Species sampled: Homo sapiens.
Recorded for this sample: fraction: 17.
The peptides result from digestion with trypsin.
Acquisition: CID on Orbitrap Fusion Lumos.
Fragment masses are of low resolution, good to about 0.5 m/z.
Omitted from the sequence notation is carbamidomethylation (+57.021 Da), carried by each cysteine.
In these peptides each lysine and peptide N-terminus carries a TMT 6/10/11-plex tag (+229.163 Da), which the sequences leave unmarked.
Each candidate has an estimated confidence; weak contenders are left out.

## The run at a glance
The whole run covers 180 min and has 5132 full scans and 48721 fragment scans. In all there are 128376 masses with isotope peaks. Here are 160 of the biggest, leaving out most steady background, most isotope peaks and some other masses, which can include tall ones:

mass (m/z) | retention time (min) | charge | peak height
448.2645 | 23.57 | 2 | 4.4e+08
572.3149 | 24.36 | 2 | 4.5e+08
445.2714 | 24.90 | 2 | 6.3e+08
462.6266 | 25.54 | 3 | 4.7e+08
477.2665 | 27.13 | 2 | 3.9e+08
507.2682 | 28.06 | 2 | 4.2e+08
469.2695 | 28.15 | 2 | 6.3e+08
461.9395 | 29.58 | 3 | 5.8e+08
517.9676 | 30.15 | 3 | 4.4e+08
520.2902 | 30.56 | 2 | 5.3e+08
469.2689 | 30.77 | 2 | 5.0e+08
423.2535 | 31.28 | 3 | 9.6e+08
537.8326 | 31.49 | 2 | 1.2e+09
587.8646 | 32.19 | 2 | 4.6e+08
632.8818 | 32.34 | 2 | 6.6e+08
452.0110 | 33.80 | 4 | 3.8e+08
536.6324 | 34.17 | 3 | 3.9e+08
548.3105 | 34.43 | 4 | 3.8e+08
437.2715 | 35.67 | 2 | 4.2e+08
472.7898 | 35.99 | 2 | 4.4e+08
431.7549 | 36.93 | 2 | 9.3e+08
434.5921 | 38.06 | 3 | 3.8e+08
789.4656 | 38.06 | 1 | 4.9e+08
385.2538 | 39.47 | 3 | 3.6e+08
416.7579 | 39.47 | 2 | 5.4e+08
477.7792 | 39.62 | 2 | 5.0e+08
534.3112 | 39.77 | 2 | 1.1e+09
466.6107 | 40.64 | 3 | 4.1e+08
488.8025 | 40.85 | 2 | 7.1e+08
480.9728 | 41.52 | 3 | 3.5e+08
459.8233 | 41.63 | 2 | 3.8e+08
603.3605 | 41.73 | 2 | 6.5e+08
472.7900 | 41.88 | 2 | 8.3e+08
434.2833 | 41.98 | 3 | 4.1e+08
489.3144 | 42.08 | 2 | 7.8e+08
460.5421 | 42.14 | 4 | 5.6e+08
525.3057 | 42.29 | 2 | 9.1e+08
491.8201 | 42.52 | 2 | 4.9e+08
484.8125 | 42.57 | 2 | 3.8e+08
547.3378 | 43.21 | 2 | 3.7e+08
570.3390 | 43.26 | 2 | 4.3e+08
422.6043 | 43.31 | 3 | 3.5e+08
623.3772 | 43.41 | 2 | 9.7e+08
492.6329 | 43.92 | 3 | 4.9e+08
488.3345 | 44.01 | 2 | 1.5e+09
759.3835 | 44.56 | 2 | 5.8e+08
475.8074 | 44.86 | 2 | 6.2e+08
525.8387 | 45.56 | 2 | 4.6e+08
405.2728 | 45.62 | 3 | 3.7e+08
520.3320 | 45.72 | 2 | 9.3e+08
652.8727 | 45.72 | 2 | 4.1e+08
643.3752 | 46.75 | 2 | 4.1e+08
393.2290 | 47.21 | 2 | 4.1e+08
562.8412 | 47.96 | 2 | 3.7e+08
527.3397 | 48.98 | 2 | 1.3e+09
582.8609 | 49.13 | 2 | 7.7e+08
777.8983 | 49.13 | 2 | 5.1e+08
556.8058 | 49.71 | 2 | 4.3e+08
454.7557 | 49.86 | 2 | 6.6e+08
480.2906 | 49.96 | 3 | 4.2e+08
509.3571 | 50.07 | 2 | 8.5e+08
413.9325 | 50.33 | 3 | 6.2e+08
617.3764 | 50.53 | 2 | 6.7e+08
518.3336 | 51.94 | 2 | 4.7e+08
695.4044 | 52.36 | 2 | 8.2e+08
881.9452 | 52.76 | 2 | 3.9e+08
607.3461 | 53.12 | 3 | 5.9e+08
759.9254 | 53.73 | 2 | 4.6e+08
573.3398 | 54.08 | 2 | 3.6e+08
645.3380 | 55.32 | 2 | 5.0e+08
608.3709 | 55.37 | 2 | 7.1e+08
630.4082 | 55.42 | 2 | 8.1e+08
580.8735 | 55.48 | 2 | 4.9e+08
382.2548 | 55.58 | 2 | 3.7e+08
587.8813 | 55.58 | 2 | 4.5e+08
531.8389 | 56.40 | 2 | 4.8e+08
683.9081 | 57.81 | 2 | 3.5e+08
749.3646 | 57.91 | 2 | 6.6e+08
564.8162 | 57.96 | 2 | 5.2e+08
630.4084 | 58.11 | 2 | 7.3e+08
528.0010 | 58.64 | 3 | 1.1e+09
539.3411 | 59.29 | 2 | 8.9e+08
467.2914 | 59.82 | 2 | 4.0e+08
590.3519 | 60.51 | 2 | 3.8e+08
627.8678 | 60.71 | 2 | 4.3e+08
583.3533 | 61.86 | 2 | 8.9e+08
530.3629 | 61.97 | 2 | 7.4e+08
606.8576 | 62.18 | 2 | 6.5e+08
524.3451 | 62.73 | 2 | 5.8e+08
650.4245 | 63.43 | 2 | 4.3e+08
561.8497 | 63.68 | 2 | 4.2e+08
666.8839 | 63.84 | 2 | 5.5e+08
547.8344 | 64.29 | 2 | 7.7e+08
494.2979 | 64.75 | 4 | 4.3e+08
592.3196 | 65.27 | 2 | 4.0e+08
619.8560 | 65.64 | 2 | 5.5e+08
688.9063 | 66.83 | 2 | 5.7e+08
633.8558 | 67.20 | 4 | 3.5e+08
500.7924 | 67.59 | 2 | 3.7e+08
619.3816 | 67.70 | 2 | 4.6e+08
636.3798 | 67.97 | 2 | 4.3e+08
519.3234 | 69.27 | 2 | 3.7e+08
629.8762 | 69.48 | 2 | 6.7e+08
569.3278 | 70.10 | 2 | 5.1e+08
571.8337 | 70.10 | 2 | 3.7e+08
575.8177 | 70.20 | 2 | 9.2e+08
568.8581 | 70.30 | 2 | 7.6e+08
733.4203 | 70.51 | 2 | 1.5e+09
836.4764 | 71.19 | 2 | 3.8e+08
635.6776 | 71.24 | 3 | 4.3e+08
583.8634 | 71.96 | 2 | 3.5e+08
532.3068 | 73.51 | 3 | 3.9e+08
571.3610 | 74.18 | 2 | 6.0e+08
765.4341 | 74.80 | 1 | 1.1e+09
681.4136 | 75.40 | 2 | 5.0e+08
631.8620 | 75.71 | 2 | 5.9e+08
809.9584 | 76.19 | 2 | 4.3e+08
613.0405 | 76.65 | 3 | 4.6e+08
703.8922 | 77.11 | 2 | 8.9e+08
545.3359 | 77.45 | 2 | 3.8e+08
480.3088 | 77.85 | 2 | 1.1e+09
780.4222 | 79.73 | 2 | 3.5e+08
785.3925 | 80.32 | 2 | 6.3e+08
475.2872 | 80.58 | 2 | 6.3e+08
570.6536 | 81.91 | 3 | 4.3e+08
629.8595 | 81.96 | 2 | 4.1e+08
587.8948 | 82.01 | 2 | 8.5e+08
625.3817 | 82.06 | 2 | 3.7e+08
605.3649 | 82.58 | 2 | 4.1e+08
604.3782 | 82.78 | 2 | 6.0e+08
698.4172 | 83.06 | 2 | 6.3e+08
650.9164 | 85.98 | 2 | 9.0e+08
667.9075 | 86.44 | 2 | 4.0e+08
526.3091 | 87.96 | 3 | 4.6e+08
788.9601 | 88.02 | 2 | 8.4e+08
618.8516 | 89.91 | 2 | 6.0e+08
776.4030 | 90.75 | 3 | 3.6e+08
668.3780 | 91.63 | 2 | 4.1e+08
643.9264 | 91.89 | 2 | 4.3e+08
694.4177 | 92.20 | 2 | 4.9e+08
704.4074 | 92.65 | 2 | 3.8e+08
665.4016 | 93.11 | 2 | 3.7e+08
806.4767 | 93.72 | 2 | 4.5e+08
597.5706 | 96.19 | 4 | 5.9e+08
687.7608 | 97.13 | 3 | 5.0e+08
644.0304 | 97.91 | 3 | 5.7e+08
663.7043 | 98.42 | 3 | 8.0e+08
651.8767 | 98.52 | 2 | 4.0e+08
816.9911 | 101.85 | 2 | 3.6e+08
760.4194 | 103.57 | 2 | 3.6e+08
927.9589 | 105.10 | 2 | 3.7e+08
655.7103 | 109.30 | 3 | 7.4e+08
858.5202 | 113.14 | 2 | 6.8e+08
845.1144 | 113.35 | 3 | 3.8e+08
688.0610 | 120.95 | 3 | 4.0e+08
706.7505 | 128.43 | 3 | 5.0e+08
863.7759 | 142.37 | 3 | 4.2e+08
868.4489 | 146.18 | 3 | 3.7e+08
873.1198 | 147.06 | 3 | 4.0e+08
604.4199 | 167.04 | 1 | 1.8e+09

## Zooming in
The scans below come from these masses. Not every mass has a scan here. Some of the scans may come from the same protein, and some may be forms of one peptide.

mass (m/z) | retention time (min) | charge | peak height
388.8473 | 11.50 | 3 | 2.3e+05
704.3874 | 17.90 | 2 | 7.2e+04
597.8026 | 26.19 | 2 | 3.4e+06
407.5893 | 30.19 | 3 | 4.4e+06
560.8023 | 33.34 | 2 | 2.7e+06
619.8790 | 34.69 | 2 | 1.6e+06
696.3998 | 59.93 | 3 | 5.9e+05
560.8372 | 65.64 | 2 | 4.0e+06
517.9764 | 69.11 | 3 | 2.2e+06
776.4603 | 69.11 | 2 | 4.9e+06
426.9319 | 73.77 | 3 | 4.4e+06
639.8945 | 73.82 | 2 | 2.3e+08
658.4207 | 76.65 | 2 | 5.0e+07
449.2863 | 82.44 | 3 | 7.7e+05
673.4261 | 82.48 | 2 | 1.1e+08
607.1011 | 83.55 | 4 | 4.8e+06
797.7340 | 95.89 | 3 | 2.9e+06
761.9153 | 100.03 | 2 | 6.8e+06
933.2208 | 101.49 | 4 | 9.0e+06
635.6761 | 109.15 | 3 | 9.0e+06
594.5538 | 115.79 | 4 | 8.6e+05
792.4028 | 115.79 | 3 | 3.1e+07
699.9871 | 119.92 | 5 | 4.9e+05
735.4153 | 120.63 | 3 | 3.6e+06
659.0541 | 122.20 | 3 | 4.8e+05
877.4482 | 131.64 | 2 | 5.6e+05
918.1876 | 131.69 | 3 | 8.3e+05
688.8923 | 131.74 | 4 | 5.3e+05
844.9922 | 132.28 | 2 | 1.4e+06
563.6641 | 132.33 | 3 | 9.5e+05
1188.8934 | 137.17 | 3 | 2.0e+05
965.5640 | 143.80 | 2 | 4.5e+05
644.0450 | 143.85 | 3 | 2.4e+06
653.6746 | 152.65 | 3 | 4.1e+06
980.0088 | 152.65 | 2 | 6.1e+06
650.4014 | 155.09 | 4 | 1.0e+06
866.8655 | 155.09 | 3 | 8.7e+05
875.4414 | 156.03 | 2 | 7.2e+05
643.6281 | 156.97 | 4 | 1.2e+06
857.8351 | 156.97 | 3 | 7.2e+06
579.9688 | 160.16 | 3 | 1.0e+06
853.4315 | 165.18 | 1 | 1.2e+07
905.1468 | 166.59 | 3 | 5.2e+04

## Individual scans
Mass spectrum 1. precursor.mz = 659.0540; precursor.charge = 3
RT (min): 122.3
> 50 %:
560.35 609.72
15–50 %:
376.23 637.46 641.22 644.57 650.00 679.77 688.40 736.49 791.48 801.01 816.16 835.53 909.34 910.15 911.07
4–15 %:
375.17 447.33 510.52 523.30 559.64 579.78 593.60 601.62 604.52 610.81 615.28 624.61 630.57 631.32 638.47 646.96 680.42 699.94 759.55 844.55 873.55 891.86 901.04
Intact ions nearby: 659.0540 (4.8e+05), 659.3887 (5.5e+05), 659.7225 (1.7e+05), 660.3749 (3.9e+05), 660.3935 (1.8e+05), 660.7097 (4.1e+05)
Matched peaks: 644.57 = y(9)++ or b(7)++, 801.01 = b(10)++, 816.16 = y(12)++, 835.53 = b(11)-H2O++, 736.49 = b(9)++, 679.77 = b(8)++, 688.40 = y(6) or b(4), 844.55 = b(11)++, 901.04 = b(12)++, 579.78 = b(6)++, 759.55 = y(11)++, 523.30 = b(5)++, 375.17 = y(3)
Assignment: DLTEKLEALESLR
Chance of being right: 0.99
Protein: Rootletin (CROCC, Q5TZA2)

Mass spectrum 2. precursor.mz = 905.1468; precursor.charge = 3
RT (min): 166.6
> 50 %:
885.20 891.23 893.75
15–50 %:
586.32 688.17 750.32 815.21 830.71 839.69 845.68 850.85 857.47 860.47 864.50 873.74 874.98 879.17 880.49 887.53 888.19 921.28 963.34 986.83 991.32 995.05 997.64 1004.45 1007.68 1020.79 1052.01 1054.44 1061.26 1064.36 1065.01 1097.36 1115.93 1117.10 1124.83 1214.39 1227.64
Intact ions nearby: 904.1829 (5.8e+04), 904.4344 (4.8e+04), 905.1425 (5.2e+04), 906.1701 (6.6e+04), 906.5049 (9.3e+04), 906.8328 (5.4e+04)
Matched peaks: -
Assignment: no confident match

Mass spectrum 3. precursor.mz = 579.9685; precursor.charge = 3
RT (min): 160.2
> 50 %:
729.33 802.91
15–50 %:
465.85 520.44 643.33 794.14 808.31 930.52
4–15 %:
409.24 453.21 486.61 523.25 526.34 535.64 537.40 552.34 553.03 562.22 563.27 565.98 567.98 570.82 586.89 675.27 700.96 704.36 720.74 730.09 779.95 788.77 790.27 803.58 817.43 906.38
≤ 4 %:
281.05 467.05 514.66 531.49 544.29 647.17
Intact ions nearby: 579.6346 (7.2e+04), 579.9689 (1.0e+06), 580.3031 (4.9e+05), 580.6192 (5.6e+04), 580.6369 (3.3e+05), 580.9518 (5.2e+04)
Matched peaks: 802.91 = b(12)++, 729.33 = b(11)++, 643.33 = b(9)++, 465.85 = b(6)++, 930.52 = b(6), 794.14 = b(12)-H2O++, 808.31 = y(7), 817.43 = b(5), 523.25 = b(7)++, 704.36 = b(4), 409.24 = b(5)++, 586.89 = b(8)++, 700.96 = b(10)++, 453.21 = y(4), 790.27 = y(7)-H2O, 281.05 = y(2)
Assignment: TMLELLNQLDGFD
Chance of being right: 0.80
Close rivals: TMLELINQLDGFD (confidence 0.05)
Leucine and isoleucine cannot be told apart here.
Protein: 26S proteasome regulatory subunit 7 (PSMC2, P35998) (or a close relative)

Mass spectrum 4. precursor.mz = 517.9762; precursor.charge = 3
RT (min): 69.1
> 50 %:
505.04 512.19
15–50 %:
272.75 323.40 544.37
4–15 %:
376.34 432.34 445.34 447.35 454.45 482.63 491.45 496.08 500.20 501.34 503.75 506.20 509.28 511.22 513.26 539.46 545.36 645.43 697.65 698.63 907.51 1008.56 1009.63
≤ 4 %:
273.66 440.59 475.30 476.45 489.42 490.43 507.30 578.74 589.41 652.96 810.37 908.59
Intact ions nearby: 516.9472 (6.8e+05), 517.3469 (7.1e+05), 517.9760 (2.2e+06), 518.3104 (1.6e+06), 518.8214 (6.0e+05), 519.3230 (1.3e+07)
Matched peaks: 505.04 = b(7)++, 544.37 = y(3), 272.75 = y(3)++, 323.40 = y(4)++, 454.45 = b(6)++, 545.36 = y(3) isotope, 501.34 = a(3), 1008.56 = b(7), 1009.63 = b(7) isotope, 645.43 = y(4), 376.34 = y(1), 445.34 = b(6)-H2O++, 447.35 = y(2), 907.51 = b(6)
Assignment: VSLNTYTPAK
Chance of being right: 0.99
Protein: Inositol hexakisphosphate and diphosphoinositol-pentakisphosphate kinase 2 (PPIP5K2, O43314)

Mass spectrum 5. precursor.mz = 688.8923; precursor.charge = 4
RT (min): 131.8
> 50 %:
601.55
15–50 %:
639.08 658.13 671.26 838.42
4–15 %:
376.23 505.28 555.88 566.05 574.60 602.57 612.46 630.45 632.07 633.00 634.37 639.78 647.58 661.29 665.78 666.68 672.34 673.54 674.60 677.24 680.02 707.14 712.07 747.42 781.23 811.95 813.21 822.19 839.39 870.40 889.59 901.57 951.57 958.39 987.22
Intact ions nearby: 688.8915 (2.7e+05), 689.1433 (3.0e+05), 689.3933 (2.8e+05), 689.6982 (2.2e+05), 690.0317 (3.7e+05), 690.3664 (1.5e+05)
Matched peaks: 838.42 = y(5), 630.45 = b(9)++, 958.39 = b(13)++, 712.07 = y(8)++ or y(15)-H2O+++, 376.23 = y(1), 901.57 = b(12)++, 634.37 = y(3), 811.95 = y(10)++, 647.58 = y(13)+++, 951.57 = y(6), 839.39 = y(5) isotope, 505.28 = y(2), 747.42 = y(9)++, 665.78 = b(10)++, 870.40 = b(6)
Assignment: QQDVLGFLEANKIGFEEK
Chance of being right: 0.99
Protein: Adapter SH3BGRL (SH3BGRL, O75368)

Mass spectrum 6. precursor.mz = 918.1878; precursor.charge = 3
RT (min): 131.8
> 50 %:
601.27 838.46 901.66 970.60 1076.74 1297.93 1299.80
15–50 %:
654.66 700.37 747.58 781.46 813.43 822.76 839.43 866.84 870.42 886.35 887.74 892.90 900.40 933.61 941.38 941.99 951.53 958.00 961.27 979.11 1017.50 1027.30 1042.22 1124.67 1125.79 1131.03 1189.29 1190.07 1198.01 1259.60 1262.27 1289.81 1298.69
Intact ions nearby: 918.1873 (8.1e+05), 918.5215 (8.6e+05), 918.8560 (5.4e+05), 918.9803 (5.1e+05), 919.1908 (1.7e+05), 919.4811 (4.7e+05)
The same neutral mass as scan 5, in a different charge state and at about the same time. The peaks in common include that scan's b(6), b(12)++, b(13)++, y(5), y(6) and y(9)++.
Matched peaks: 1076.74 = y(15)++, 601.27 = b(3), 970.60 = y(13)++, 901.66 = b(12)++, 838.46 = y(5), 958.00 = b(13)++, 1198.01 = y(17)++, 951.53 = y(6), 1189.29 = b(17)++, 747.58 = y(9)++, 1259.60 = b(9), 1027.30 = y(14)++, 1124.67 = b(16)++, 1017.50 = b(7), 813.43 = b(5), 700.37 = b(4), 781.46 = y(4), 870.42 = b(6), 839.43 = y(5) isotope, 941.99 = y(12)++
Assignment: QQDVLGFLEANKIGFEEK
Chance of being right: 0.99
Protein: Adapter SH3BGRL (SH3BGRL, O75368)

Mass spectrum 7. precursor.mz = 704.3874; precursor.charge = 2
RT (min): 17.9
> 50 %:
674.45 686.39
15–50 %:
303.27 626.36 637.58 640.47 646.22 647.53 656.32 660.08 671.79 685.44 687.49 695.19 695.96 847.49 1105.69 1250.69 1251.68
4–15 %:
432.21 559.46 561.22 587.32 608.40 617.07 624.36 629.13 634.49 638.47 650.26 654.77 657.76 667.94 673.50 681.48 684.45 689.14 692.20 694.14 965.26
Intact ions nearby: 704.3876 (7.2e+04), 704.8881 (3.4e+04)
Matched peaks: 695.19 = precursor-H2O++, 1105.69 = b(5), 847.49 = b(3), 303.27 = y(2), 432.21 = y(3), 561.22 = y(4), 559.46 = a(1), 587.32 = b(1)
Assignment: KMEEEQR
Chance of being right: 0.98
Protein: Telomerase RNA component interacting RNase (TRIR, Q9BQ61)

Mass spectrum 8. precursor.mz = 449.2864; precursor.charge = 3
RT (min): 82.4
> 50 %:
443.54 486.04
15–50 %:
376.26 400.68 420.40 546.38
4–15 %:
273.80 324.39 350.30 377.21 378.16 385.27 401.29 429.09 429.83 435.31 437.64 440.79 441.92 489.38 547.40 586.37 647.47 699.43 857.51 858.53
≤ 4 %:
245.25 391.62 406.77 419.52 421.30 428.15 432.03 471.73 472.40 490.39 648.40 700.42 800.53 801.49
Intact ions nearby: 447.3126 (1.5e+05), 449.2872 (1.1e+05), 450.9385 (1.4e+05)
Matched peaks: 443.54 = precursor-H2O+++, 486.04 = b(7)++, 376.26 = y(1), 420.40 = b(6)-H2O++, 400.68 = b(5)++, 546.38 = y(3), 324.39 = y(4)++, 857.51 = b(6), 377.21 = y(1) isotope, 429.09 = b(6)++, 350.30 = b(4)++, 699.43 = b(4), 489.38 = y(2), 858.53 = b(6) isotope, 547.40 = y(3) isotope, 273.80 = y(3)++, 647.47 = y(4), 586.37 = b(3), 472.40 = y(2)-NH3, 700.42 = b(4) isotope, 800.53 = b(5), 245.25 = y(2)++, 648.40 = y(4) isotope
Assignment: INELTGIK
Chance of being right: 0.99
Protein: 26S proteasome regulatory subunit 7 (PSMC2, P35998)

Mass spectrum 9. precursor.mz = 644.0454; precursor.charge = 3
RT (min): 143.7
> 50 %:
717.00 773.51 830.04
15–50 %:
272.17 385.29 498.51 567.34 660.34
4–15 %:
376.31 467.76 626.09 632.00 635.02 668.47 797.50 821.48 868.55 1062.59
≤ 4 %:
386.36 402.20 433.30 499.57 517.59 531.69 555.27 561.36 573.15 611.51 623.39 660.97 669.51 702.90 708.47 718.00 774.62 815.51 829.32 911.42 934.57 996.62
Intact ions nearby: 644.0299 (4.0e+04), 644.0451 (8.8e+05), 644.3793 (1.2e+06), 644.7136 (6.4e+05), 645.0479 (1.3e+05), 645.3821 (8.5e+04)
Matched peaks: 773.51 = b(12)++, 717.00 = b(11)++, 830.04 = b(13)++, 385.29 = y(3), 272.17 = y(2), 498.51 = y(4), 567.34 = b(8)++, 660.34 = b(10)++, 668.47 = y(6), 632.00 = b(9)++, 821.48 = b(5), 467.76 = b(6)++, 797.50 = y(7), 868.55 = y(8), 1062.59 = b(7), 934.57 = b(6), 611.51 = y(5), 996.62 = y(9), 669.51 = y(6) isotope, 386.36 = y(3) isotope, 499.57 = y(4) isotope
Assignment: EVYSILQAEGILLPR
Chance of being right: 0.99
Protein: Inositol hexakisphosphate and diphosphoinositol-pentakisphosphate kinase 2 (PPIP5K2, O43314)

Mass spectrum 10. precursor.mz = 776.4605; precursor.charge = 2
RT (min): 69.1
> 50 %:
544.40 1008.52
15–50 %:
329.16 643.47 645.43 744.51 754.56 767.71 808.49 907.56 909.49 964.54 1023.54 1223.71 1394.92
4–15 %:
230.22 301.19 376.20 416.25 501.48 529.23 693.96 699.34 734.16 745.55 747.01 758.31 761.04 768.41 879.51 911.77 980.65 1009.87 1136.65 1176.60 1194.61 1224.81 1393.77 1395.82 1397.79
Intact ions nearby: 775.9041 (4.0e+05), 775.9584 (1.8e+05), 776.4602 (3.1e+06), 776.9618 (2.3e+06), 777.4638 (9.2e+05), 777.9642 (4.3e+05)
Same neutral mass as scan 4, at another charge and at about the same time. The peaks in common include scan 4's b(6), b(7), y(1), y(3) and y(4).
Matched peaks: 544.40 = y(3), 1008.52 = b(7), 1223.71 = y(9), 767.71 = precursor-H2O++, 744.51 = b(5), 645.43 = y(4), 1023.54 = y(7), 643.47 = b(4), 909.49 = y(6), 907.56 = b(6), 808.49 = y(5), 329.16 = b(1), 376.20 = y(1), 416.25 = b(2), 529.23 = b(3), 1136.65 = y(8), 879.51 = a(6), 745.55 = b(5) isotope, 1176.60 = b(9), 980.65 = a(7), 501.48 = a(3), 301.19 = a(1), 768.41 = precursor-NH3++, 1224.81 = y(9) isotope
Assignment: VSLNTYTPAK
Chance of being right: 0.99
Protein: Inositol hexakisphosphate and diphosphoinositol-pentakisphosphate kinase 2 (PPIP5K2, O43314)

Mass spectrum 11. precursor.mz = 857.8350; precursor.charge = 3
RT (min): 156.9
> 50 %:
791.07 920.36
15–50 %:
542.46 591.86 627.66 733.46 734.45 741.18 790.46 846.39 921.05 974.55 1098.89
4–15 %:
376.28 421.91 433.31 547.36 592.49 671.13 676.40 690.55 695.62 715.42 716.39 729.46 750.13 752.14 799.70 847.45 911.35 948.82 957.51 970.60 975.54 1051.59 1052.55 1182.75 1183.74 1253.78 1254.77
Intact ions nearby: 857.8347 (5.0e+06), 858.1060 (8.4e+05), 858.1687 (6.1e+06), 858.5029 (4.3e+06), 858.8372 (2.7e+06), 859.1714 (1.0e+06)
Matched peaks: 920.36 = b(16)++, 790.46 = b(14)-H2O++, 846.39 = y(6), 733.46 = y(5), 627.66 = b(10)++, 741.18 = b(13)-H2O++, 974.55 = y(7), 542.46 = b(8)++, 1098.89 = b(20)++, 734.45 = y(5) isotope, 591.86 = b(9)++, 671.13 = b(11)++, 716.39 = y(5)-NH3, 1182.75 = b(9), 676.40 = y(4), 948.82 = b(17)++ or y(17)-H2O++, 750.13 = b(13)++, 547.36 = y(3), 975.54 = y(7) isotope, 695.62 = y(12)++, 957.51 = y(7)-NH3 or y(17)++, 1183.74 = b(9) isotope, 1253.78 = b(10), 433.31 = y(2), 715.42 = y(5)-H2O, 690.55 = b(12)-H2O++, 1254.77 = b(10) isotope, 847.45 = y(6) isotope, 421.91 = b(6)++, 799.70 = b(14)++, 729.46 = b(5), 970.60 = b(7), 376.28 = y(1)
Assignment: IFPAALQLVASGTVQLGENGK
Chance of being right: 0.99
Protein: Trifunctional purine biosynthetic protein adenosine-3 (GART, P22102)

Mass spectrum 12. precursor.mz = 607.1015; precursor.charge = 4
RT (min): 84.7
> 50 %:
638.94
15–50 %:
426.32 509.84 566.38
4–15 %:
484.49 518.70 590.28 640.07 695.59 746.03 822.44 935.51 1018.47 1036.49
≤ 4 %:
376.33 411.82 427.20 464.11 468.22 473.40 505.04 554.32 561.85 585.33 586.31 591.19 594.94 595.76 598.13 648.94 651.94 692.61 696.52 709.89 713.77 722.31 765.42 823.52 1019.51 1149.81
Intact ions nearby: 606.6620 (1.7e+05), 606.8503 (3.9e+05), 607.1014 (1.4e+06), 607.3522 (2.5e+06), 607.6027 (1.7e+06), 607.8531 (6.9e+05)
Matched peaks: 638.94 = y(7)++, 426.32 = y(7)+++, 566.38 = b(8)-H2O++, 509.84 = b(7)-H2O++, 1018.47 = b(7)-H2O, 746.03 = y(9)++, 1036.49 = b(7), 822.44 = b(5), 695.59 = y(8)++, 484.49 = y(4)++, 935.51 = b(6), 376.33 = y(1), 765.42 = b(4), 1019.51 = b(7)-H2O isotope, 823.52 = b(5) isotope
Assignment: GWEYGITIPPDHKPK
Chance of being right: 0.99
Protein: Myoferlin (MYOF, Q9NZM1)

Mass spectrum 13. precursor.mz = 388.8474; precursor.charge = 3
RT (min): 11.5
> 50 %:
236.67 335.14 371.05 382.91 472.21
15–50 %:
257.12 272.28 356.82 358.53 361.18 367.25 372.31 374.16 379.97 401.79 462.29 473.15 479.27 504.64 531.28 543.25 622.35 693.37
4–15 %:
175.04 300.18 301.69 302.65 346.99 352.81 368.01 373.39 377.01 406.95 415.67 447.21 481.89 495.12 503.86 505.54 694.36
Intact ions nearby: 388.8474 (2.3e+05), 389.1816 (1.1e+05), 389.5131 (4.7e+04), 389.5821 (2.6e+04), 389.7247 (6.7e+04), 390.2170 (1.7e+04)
Matched peaks: 472.21 = y(3), 382.91 = precursor-H2O+++, 335.14 = y(2), 236.67 = y(3)++, 543.25 = y(4), 693.37 = b(4), 622.35 = b(3), 462.29 = b(2), 473.15 = y(3) isotope, 272.28 = y(4)++, 361.18 = b(1), 415.67 = b(5)++, 694.36 = b(4) isotope, 175.04 = y(1)
Assignment: MTCAHCR
Chance of being right: 0.99
Protein: Zinc finger MYM-type protein 3 (ZMYM3, Q14202)

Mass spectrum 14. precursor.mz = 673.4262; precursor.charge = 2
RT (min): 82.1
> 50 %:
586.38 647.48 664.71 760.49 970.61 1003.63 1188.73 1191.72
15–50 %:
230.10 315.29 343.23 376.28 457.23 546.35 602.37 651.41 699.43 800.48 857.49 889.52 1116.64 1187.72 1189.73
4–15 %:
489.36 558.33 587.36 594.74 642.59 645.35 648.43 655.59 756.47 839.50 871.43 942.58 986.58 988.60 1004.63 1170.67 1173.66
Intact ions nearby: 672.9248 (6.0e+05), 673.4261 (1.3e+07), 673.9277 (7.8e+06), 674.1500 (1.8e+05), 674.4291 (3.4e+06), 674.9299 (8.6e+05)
Same neutral mass as scan 8, at another charge and at about the same time. The peaks in common include that scan's b(3), b(4), b(5), b(6), y(1), y(2), y(3) and y(4).
Matched peaks: 664.71 = precursor-H2O++, 1003.63 = y(7), 586.38 = b(3), 647.48 = y(4), 760.49 = y(5), 970.61 = b(7), 376.28 = y(1), 546.35 = y(3), 699.43 = b(4), 800.48 = b(5), 343.23 = b(1), 857.49 = b(6), 889.52 = y(6), 457.23 = b(2), 315.29 = a(1), 942.58 = a(7), 489.36 = y(2), 558.33 = a(3), 1004.63 = y(7) isotope, 986.58 = y(7)-NH3, 587.36 = b(3) isotope, 648.43 = y(4) isotope, 871.43 = y(6)-H2O, 839.50 = b(6)-H2O
Assignment: INELTGIK
Chance of being right: 0.99
Protein: 26S proteasome regulatory subunit 7 (PSMC2, P35998)

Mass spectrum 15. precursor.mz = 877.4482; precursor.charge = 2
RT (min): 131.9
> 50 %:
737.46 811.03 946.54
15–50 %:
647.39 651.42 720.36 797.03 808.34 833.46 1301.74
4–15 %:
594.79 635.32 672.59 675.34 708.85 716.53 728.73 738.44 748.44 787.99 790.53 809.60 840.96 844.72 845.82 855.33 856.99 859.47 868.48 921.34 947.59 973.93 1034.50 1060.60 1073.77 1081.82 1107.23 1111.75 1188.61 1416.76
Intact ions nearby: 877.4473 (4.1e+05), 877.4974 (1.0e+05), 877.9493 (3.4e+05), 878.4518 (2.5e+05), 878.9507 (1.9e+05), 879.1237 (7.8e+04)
Matched peaks: 946.54 = b(6), 808.34 = y(7), 833.46 = b(5), 720.36 = b(4), 1301.74 = b(9), 1188.61 = b(8), 1060.60 = b(7), 921.34 = y(8), 1034.50 = y(9), 947.59 = b(6) isotope, 868.48 = precursor-H2O++, 790.53 = y(7)-H2O, 1416.76 = b(10)
Assignment: TM[Oxidation]LELLNQLDGFD
Chance of being right: 0.90
Close rivals: TM[Oxidation]LELINQLDGFD (confidence 0.05)
Leucine and isoleucine cannot be told apart here.
Protein: 26S proteasome regulatory subunit 7 (PSMC2, P35998) (or a close relative)

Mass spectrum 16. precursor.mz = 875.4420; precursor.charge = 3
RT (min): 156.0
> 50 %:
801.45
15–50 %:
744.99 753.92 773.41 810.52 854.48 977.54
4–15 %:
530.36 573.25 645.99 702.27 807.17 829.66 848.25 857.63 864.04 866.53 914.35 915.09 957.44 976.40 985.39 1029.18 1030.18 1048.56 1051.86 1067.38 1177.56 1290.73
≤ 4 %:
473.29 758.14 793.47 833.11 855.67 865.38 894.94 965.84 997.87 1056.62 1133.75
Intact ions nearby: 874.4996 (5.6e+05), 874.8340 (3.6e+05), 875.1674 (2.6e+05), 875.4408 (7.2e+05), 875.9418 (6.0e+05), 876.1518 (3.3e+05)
Matched peaks: -
Assignment: not identified

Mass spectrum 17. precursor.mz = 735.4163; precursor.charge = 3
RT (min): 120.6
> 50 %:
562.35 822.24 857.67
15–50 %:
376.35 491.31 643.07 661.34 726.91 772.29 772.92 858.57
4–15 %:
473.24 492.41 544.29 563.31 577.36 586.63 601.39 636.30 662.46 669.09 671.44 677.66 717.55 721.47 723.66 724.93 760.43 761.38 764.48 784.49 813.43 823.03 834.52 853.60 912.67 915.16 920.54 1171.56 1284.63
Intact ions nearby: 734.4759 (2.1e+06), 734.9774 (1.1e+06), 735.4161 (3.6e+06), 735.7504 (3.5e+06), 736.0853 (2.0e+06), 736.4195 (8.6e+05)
Matched peaks: 822.24 = b(14)++, 857.67 = b(15)++, 562.35 = y(3), 491.31 = y(2), 643.07 = b(11)++, 661.34 = y(4), 772.29 = b(13)++, 376.35 = y(1), 586.63 = b(10)++, 662.46 = y(4) isotope, 473.24 = a(3) or y(2)-H2O, 563.31 = y(3) isotope, 492.41 = y(2) isotope, 915.16 = b(16)++, 912.67 = b(7), 920.54 = y(6), 671.44 = b(5), 784.49 = b(6), 760.43 = y(5), 1284.63 = b(11), 544.29 = y(3)-H2O, 577.36 = b(10)-H2O++, 1171.56 = b(10)
Assignment: TGLGLLQDSGLCVVADK
Chance of being right: 0.99
Protein: DNA-directed RNA polymerase I subunit RPA2 (POLR1B, Q9H9Y6)

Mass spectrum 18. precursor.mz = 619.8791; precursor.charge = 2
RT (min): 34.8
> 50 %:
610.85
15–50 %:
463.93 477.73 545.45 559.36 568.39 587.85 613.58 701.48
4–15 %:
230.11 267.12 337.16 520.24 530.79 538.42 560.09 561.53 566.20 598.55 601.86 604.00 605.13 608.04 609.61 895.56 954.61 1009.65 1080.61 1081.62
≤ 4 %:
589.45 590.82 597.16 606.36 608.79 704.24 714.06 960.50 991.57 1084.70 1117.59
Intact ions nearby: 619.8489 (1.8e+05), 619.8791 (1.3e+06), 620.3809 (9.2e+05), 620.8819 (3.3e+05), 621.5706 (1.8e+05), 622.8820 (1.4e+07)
Matched peaks: -
Assignment: none found

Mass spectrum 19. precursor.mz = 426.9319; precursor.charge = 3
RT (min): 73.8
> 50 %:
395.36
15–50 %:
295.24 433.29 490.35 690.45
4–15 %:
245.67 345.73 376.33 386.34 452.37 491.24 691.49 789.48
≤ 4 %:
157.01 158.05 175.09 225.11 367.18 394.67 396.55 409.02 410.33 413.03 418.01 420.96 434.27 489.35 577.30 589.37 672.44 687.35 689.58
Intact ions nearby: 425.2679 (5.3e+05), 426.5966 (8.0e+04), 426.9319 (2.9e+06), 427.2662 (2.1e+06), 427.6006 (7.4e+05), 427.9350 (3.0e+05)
Matched peaks: 395.36 = b(5)++, 490.35 = y(3), 690.45 = b(4), 295.24 = y(4)++, 433.29 = y(2), 345.73 = b(4)++, 245.67 = y(3)++, 491.24 = y(3) isotope, 386.34 = b(5)-H2O++, 376.33 = y(1), 691.49 = b(4) isotope, 789.48 = b(5), 452.37 = b(7)++, 589.37 = y(4), 577.30 = b(3), 672.44 = b(4)-H2O, 434.27 = y(2) isotope
Assignment: AEFIVGGK
Chance of being right: 0.90
Close rivals: FLEAVNK (confidence 0.05)
More than one peptide fits the precursor and some of the fragments.
Protein: Casein kinase I isoform alpha (CSNK1A1, P48729)

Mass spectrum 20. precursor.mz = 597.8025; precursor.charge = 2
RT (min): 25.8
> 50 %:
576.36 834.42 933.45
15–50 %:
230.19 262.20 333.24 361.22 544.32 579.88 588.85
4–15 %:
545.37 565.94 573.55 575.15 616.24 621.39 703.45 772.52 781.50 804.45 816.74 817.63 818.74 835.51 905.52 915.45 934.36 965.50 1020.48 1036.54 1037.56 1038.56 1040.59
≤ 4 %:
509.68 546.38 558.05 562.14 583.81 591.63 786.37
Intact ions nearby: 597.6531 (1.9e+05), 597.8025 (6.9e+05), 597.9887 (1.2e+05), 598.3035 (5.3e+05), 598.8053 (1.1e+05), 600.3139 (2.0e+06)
Matched peaks: 834.42 = y(8), 933.45 = b(7), 588.85 = precursor-H2O++, 361.22 = b(1), 262.20 = y(2), 333.24 = a(1), 835.51 = y(8) isotope, 1020.48 = b(8), 804.45 = b(6), 703.45 = b(5), 915.45 = b(7)-H2O, 616.24 = b(4), 934.36 = b(7) isotope, 905.52 = a(7), 786.37 = b(6)-H2O
Assignment: MPSASTESR
Chance of being right: 0.99
Protein: E3 ubiquitin-protein ligase UHRF2 (UHRF2, Q96PU4)

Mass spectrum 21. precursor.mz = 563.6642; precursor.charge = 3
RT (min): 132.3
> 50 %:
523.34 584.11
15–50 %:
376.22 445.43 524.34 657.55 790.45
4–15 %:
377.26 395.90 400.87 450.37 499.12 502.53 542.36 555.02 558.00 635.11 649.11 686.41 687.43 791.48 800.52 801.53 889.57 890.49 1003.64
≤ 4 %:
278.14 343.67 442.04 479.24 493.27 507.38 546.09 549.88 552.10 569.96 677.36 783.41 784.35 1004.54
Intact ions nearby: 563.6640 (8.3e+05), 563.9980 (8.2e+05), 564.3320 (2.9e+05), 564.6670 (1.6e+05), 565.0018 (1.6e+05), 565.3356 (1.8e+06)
Matched peaks: 584.11 = b(9)++, 523.34 = y(2), 445.43 = b(7)++, 376.22 = y(1), 657.55 = b(10)++, 790.45 = b(6), 524.34 = y(2) isotope, 800.52 = y(4), 889.57 = b(7), 400.87 = y(4)++, 502.53 = b(8)++, 686.41 = y(3), 791.48 = b(6) isotope, 395.90 = b(6)++, 558.00 = precursor-H2O+++, 1003.64 = b(8), 801.53 = y(4) isotope, 450.37 = y(5)++, 890.49 = b(7) isotope, 377.26 = y(1) isotope, 687.43 = y(3) isotope, 783.41 = y(4)-NH3, 1004.54 = b(8) isotope, 677.36 = b(5), 343.67 = y(3)++, 493.27 = b(8)-H2O++
Assignment: SVFGGLVNYFK
Chance of being right: 0.99
Protein: Synaptosomal-associated protein 29 (SNAP29, O95721)

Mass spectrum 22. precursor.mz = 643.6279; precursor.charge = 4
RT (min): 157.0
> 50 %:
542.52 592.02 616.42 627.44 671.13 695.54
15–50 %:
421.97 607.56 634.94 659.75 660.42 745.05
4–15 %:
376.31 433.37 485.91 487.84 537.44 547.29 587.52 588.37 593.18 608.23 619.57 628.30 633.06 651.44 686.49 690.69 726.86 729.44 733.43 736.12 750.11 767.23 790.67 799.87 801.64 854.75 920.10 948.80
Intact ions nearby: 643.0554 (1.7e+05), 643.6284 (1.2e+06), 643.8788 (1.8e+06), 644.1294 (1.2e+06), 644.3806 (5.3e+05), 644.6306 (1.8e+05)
The same neutral mass as scan 11, at another charge and at about the same time. The peaks in common include that scan's b(13)++, b(14)++, b(16)++, y(1), y(2), y(3), y(5) and y(12)++.
Matched peaks: 627.44 = b(10)++, 592.02 = b(9)++, 616.42 = y(10)++, 542.52 = b(8)++, 671.13 = b(11)++, 695.54 = y(12)++, 745.05 = y(13)++, 659.75 = y(11)++, 587.52 = b(3), 433.37 = y(2), 920.10 = b(16)++, 547.29 = y(3), 790.67 = b(14)-H2O++, 736.12 = y(13)-H2O++, 537.44 = y(8)++, 801.64 = y(14)++, 729.44 = b(5), 948.80 = b(17)++ or y(17)-H2O++, 750.11 = b(13)++, 376.31 = y(1), 690.69 = b(12)-H2O++, 733.43 = y(5), 854.75 = b(15)-H2O++, 487.84 = y(7)++, 799.87 = b(14)++
Assignment: IFPAALQLVASGTVQLGENGK
Chance of being right: 0.99
Protein: Trifunctional purine biosynthetic protein adenosine-3 (GART, P22102)

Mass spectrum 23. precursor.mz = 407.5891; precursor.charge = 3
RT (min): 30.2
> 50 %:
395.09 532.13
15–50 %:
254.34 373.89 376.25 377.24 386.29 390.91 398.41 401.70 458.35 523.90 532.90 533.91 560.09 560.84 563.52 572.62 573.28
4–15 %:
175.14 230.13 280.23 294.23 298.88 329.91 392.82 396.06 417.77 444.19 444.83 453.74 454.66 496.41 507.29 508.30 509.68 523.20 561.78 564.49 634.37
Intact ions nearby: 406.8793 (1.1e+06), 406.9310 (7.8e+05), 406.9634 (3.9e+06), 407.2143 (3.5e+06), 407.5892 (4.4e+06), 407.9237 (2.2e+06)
Matched peaks: 523.90 = b(6)++, 458.35 = b(5)++, 563.52 = y(5), 175.14 = y(1), 294.23 = b(1)++, 329.91 = b(2)++, 392.82 = b(4)-H2O++, 634.37 = y(6)
Assignment: KAGSIMR
Chance of being right: 0.75
Close rivals: none of these (confidence 0.25)
Protein: WD repeat-containing protein 3 (WDR3, Q9UNX4), if the peptide is right

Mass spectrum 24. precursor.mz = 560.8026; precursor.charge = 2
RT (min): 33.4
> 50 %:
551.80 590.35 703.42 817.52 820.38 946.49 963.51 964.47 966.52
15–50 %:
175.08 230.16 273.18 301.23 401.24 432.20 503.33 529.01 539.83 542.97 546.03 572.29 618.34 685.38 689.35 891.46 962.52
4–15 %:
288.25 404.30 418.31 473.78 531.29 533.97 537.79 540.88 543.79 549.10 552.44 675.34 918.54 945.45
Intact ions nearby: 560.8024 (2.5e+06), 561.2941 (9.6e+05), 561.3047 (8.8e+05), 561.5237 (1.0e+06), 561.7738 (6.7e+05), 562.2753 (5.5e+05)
Matched peaks: 946.49 = b(7), 551.80 = precursor-H2O++, 820.38 = y(7), 703.42 = b(5), 590.35 = b(4), 817.52 = b(6), 689.35 = y(6), 503.33 = b(3), 301.23 = b(1), 432.20 = b(2), 175.08 = y(1), 685.38 = b(5)-H2O, 401.24 = y(3)-NH3, 618.34 = y(5), 572.29 = b(4)-H2O, 273.18 = a(1), 918.54 = a(7), 531.29 = y(4), 404.30 = a(2), 418.31 = y(3)
Assignment: AMASINER
Chance of being right: 0.99
Protein: NAD-dependent malic enzyme, mitochondrial (ME2, P23368)

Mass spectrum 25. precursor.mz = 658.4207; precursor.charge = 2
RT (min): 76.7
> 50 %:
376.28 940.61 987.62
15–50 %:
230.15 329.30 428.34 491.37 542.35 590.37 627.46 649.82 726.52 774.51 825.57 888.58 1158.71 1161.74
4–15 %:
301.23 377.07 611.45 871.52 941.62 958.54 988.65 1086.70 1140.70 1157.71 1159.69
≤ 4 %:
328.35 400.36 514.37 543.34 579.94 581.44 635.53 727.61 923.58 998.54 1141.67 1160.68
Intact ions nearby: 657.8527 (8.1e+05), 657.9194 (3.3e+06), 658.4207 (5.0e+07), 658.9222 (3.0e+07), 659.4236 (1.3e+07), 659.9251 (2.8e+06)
Matched peaks: 940.61 = b(7), 376.28 = y(1), 987.62 = y(7), 888.58 = y(6), 649.82 = precursor-H2O++, 542.35 = b(3), 329.30 = b(1), 726.52 = b(5), 825.57 = b(6), 491.37 = y(2), 428.34 = b(2), 590.37 = y(3), 774.51 = y(5), 627.46 = a(4), 301.23 = a(1), 941.62 = b(7) isotope, 871.52 = y(6)-NH3, 988.65 = y(7) isotope, 400.36 = a(2), 543.34 = b(3) isotope, 514.37 = a(3), 923.58 = b(7)-NH3, 727.61 = b(5) isotope
Assignment: VVNLAVDK
Chance of being right: 0.99
Protein: WD repeat-containing protein 3 (WDR3, Q9UNX4)

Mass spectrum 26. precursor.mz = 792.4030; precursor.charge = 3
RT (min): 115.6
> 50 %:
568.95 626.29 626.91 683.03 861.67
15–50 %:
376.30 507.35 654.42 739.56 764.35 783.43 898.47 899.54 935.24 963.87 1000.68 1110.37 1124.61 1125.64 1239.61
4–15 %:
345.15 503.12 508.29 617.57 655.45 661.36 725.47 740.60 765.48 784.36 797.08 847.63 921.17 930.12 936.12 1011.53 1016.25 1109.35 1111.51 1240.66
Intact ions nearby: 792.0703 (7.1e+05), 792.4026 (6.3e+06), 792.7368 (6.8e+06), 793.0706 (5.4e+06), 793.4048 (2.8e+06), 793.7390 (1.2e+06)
Matched peaks: 626.29 = b(8)++, 568.95 = b(7)++, 683.03 = b(9)++, 861.67 = b(12)++, 739.56 = b(10)++, 898.47 = y(5), 935.24 = b(13)++, 783.43 = y(4), 507.35 = y(2), 899.54 = y(5) isotope, 654.42 = y(3), 1124.61 = y(7), 1000.68 = b(14)++, 1125.64 = y(7) isotope, 1239.61 = y(8), 376.30 = y(1), 655.45 = y(3) isotope, 797.08 = b(11)++, 1011.53 = y(6), 784.36 = y(4) isotope, 1016.25 = y(14)++, 1240.66 = y(8) isotope, 345.15 = b(1), 508.29 = y(2) isotope
Assignment: DRTQQYDDLIDEFMK
Chance of being right: 0.99
Protein: NAD-dependent malic enzyme, mitochondrial (ME2, P23368)

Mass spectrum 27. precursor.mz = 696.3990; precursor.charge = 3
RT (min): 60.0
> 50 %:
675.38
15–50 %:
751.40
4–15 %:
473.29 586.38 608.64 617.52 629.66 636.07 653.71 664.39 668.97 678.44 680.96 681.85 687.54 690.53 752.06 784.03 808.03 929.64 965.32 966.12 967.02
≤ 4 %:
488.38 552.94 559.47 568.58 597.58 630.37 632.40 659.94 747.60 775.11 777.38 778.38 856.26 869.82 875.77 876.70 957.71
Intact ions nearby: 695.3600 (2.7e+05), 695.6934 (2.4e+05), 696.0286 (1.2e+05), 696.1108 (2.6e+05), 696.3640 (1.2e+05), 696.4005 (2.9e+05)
Matched peaks: 751.40 = y(9)++, 473.29 = b(2), 617.52 = y(6)++, 586.38 = b(3), 808.03 = y(10)++
Assignment: GWIPGNEENKQK
Chance of being right: 0.99
Protein: Myoferlin (MYOF, Q9NZM1)

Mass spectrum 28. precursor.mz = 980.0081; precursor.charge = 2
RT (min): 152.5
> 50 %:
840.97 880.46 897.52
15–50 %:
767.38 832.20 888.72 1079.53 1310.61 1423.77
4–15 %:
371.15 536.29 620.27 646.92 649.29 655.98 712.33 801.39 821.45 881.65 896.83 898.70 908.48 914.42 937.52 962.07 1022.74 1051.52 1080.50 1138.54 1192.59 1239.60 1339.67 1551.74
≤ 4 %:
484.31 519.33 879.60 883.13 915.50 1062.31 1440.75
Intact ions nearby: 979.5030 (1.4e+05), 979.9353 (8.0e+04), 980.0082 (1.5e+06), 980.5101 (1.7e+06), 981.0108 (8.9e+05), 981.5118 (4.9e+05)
Matched peaks: 880.46 = b(6), 1423.77 = b(12), 1079.53 = y(10), 1310.61 = b(11), 767.38 = b(5), 1051.52 = b(8), 1192.59 = y(11), 1138.54 = b(9), 1239.60 = b(10), 536.29 = y(4), 620.27 = b(4), 1551.74 = b(13), 1339.67 = y(12), 908.48 = y(8), 821.45 = y(7), 649.29 = y(5), 937.52 = b(7), 881.65 = b(6) isotope, 1080.50 = y(10) isotope, 519.33 = b(3), 1440.75 = y(13)
Assignment: MSATFIGNSTAIQELF
Chance of being right: 0.99
Protein: Tubulin beta-4B chain (TUBB4B, P68371) (or a close relative)

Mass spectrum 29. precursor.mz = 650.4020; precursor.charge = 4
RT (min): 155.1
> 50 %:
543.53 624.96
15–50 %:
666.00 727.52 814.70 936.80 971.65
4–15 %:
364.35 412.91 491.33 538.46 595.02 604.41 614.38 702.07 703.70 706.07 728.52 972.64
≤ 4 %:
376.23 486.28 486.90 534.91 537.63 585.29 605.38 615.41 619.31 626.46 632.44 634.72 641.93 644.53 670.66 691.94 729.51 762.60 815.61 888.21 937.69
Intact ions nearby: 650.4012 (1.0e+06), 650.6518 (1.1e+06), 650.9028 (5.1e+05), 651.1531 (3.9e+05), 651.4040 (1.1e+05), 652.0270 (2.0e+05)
Matched peaks: 624.96 = y(12)+++, 543.53 = y(10)+++, 814.70 = y(10)++, 727.52 = b(5), 936.80 = y(12)++, 971.65 = b(7), 728.52 = b(5) isotope, 614.38 = b(4), 972.64 = b(7) isotope, 412.91 = b(6)++, 595.02 = y(6)++, 491.33 = y(2), 604.41 = y(3), 538.46 = y(5)++, 706.07 = b(11)++, 702.07 = y(8)++, 888.21 = y(11)++, 762.60 = b(12)++, 615.41 = b(4) isotope, 376.23 = y(1), 605.38 = y(3) isotope
Assignment: LASLLPFPQDVINKLDK
Chance of being right: 0.99
Protein: Aryl hydrocarbon receptor (AHR, P35869)

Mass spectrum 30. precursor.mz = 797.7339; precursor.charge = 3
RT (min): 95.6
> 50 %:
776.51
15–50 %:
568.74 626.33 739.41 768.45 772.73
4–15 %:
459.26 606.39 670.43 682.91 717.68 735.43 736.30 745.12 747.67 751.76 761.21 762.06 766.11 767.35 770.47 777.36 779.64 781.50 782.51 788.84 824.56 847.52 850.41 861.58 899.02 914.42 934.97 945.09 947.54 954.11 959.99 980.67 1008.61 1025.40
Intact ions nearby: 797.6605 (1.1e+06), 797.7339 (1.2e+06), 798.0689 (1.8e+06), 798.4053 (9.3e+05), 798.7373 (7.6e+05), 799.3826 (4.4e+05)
Relative to scan 26, the neutral mass is about 15.99 Da heavier. The peaks in common include scan 26's b(7)++, b(8)++, b(9)++, b(10)++, b(12)++ and b(13)++. Shifted by that mass, divided by the ion's charge: scan 26's b(14)++ to 1008.61, y(3) to 670.43, y(5) to 914.42.
Matched peaks: 626.33 = b(8)++, 568.74 = b(7)++, 739.41 = b(10)++, 682.91 = b(9)++, 861.58 = b(12)++, 767.35 = y(10)++, 934.97 = b(13)++, 781.50 = y(4)-H2O, 670.43 = y(3), 914.42 = y(5), 1008.61 = b(14)++
Assignment: DRTQQYDDLIDEFM[Oxidation]K
Chance of being right: 0.99
Protein: NAD-dependent malic enzyme, mitochondrial (ME2, P23368)

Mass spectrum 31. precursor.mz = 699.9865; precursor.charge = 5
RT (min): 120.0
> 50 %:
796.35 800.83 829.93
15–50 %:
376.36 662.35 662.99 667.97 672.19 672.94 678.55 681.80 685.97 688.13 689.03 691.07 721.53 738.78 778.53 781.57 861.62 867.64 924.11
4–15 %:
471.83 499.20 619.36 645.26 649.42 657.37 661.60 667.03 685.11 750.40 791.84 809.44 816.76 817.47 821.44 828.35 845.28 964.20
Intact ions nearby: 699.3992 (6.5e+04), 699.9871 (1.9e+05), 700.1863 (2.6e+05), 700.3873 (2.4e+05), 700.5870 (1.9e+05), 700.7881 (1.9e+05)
Matched peaks: -
Assignment: no peptide assigned

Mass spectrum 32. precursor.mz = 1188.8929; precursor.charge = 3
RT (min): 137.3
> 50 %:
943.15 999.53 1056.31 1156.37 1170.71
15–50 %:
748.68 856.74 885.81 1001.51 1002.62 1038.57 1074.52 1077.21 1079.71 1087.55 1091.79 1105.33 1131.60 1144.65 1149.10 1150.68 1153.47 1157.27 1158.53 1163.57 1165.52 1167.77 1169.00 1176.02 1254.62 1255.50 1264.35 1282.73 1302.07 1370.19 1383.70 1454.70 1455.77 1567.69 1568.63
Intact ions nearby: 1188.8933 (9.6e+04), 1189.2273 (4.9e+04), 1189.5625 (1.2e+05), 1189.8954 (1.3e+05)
Matched peaks: 999.53 = b(17)++, 1156.37 = b(20)++, 943.15 = b(16)++, 1056.31 = b(18)++, 1091.79 = b(19)++, 1001.51 = b(7), 1254.62 = y(11), 1264.35 = b(22)++, 1370.19 = b(24)++, 1153.47 = y(10), 1567.69 = y(14), 1454.70 = y(13), 1282.73 = y(24)++, 1383.70 = y(12), 1038.57 = y(9), 885.81 = b(15)++, 1002.62 = b(7) isotope, 1455.77 = y(13) isotope, 1255.50 = y(11) isotope, 1568.63 = y(14) isotope
Assignment: LFELGPDGGDHETDGDLLAETDVLAYDCAAR
Chance of being right: 0.90
Protein: E3 ubiquitin-protein ligase MYCBP2 (MYCBP2, O75592)

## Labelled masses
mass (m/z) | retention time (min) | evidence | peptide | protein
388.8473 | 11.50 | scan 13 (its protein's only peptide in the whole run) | MTCAHCR | ZMYM3 (rests on one peptide)
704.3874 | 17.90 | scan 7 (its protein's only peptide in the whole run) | KMEEEQR | TRIR (rests on one peptide)
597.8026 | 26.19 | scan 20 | MPSASTESR | UHRF2
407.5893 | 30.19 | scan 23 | KAGSIMR (uncertain) | WDR3, if the peptide is right
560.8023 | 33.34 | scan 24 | AMASINER | ME2
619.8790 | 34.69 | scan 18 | unknown | -
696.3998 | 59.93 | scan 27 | GWIPGNEENKQK | MYOF
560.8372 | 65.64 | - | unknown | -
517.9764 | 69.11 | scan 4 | VSLNTYTPAK | PPIP5K2
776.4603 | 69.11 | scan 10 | VSLNTYTPAK | PPIP5K2
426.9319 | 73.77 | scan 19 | AEFIVGGK | CSNK1A1
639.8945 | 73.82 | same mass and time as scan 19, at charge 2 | AEFIVGGK | CSNK1A1
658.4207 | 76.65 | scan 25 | VVNLAVDK | WDR3
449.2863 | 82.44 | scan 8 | INELTGIK | PSMC2
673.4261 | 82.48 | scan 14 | INELTGIK | PSMC2
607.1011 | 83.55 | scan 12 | GWEYGITIPPDHKPK | MYOF
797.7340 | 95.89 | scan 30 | DRTQQYDDLIDEFM[Oxidation]K | ME2
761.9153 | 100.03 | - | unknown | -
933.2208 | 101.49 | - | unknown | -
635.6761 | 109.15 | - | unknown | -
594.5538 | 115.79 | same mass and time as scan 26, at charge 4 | DRTQQYDDLIDEFMK | ME2
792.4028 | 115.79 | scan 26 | DRTQQYDDLIDEFMK | ME2
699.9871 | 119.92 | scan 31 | unknown | -
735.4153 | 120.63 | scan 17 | TGLGLLQDSGLCVVADK | POLR1B
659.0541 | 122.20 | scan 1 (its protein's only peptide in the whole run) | DLTEKLEALESLR | CROCC (rests on one peptide)
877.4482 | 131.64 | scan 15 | TM[Oxidation]LELLNQLDGFD | PSMC2 (or a close relative)
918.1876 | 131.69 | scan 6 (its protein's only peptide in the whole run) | QQDVLGFLEANKIGFEEK | SH3BGRL (rests on one peptide)
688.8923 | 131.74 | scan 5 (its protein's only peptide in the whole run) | QQDVLGFLEANKIGFEEK | SH3BGRL (rests on one peptide)
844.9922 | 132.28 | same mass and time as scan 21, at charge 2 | SVFGGLVNYFK | SNAP29
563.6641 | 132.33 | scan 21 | SVFGGLVNYFK | SNAP29
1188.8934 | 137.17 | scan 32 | LFELGPDGGDHETDGDLLAETDVLAYDCAAR | MYCBP2
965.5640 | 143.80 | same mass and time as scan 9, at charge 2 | EVYSILQAEGILLPR | PPIP5K2
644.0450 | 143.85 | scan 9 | EVYSILQAEGILLPR | PPIP5K2
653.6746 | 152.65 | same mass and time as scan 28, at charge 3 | MSATFIGNSTAIQELF | TUBB4B (or a close relative)
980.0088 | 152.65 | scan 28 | MSATFIGNSTAIQELF | TUBB4B (or a close relative)
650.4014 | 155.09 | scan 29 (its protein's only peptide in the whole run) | LASLLPFPQDVINKLDK | AHR (rests on one peptide)
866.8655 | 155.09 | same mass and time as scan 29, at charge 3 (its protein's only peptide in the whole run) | LASLLPFPQDVINKLDK | AHR (rests on one peptide)
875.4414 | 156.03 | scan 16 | unknown | -
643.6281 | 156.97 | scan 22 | IFPAALQLVASGTVQLGENGK | GART
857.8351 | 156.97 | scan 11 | IFPAALQLVASGTVQLGENGK | GART
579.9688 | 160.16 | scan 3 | TMLELLNQLDGFD (I or L uncertain) | PSMC2 (or a close relative)
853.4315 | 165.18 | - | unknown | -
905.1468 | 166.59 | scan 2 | unknown | -

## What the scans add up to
- Scans 3, 8, 14 and 15: 2 peptides of 26S proteasome regulatory subunit 7 (PSMC2, P35998). These scans cover residues 59-66 and 298-310 of its 433 residues. 1 of the peptides could also come from a close relative.
- Scans 4, 9 and 10: 2 peptides of Inositol hexakisphosphate and diphosphoinositol-pentakisphosphate kinase 2 (PPIP5K2, O43314). These scans cover residues 136-150 and 1179-1188 of its 1243 residues.
- Scans 12 and 27: 2 peptides of Myoferlin (MYOF, Q9NZM1). These scans cover residues 992-1006 and 1819-1830 of its 2061 residues.
- Scans 24, 26 and 30: 2 peptides of NAD-dependent malic enzyme, mitochondrial (ME2, P23368). These scans cover residues 226-240 and 406-413 of its 584 residues.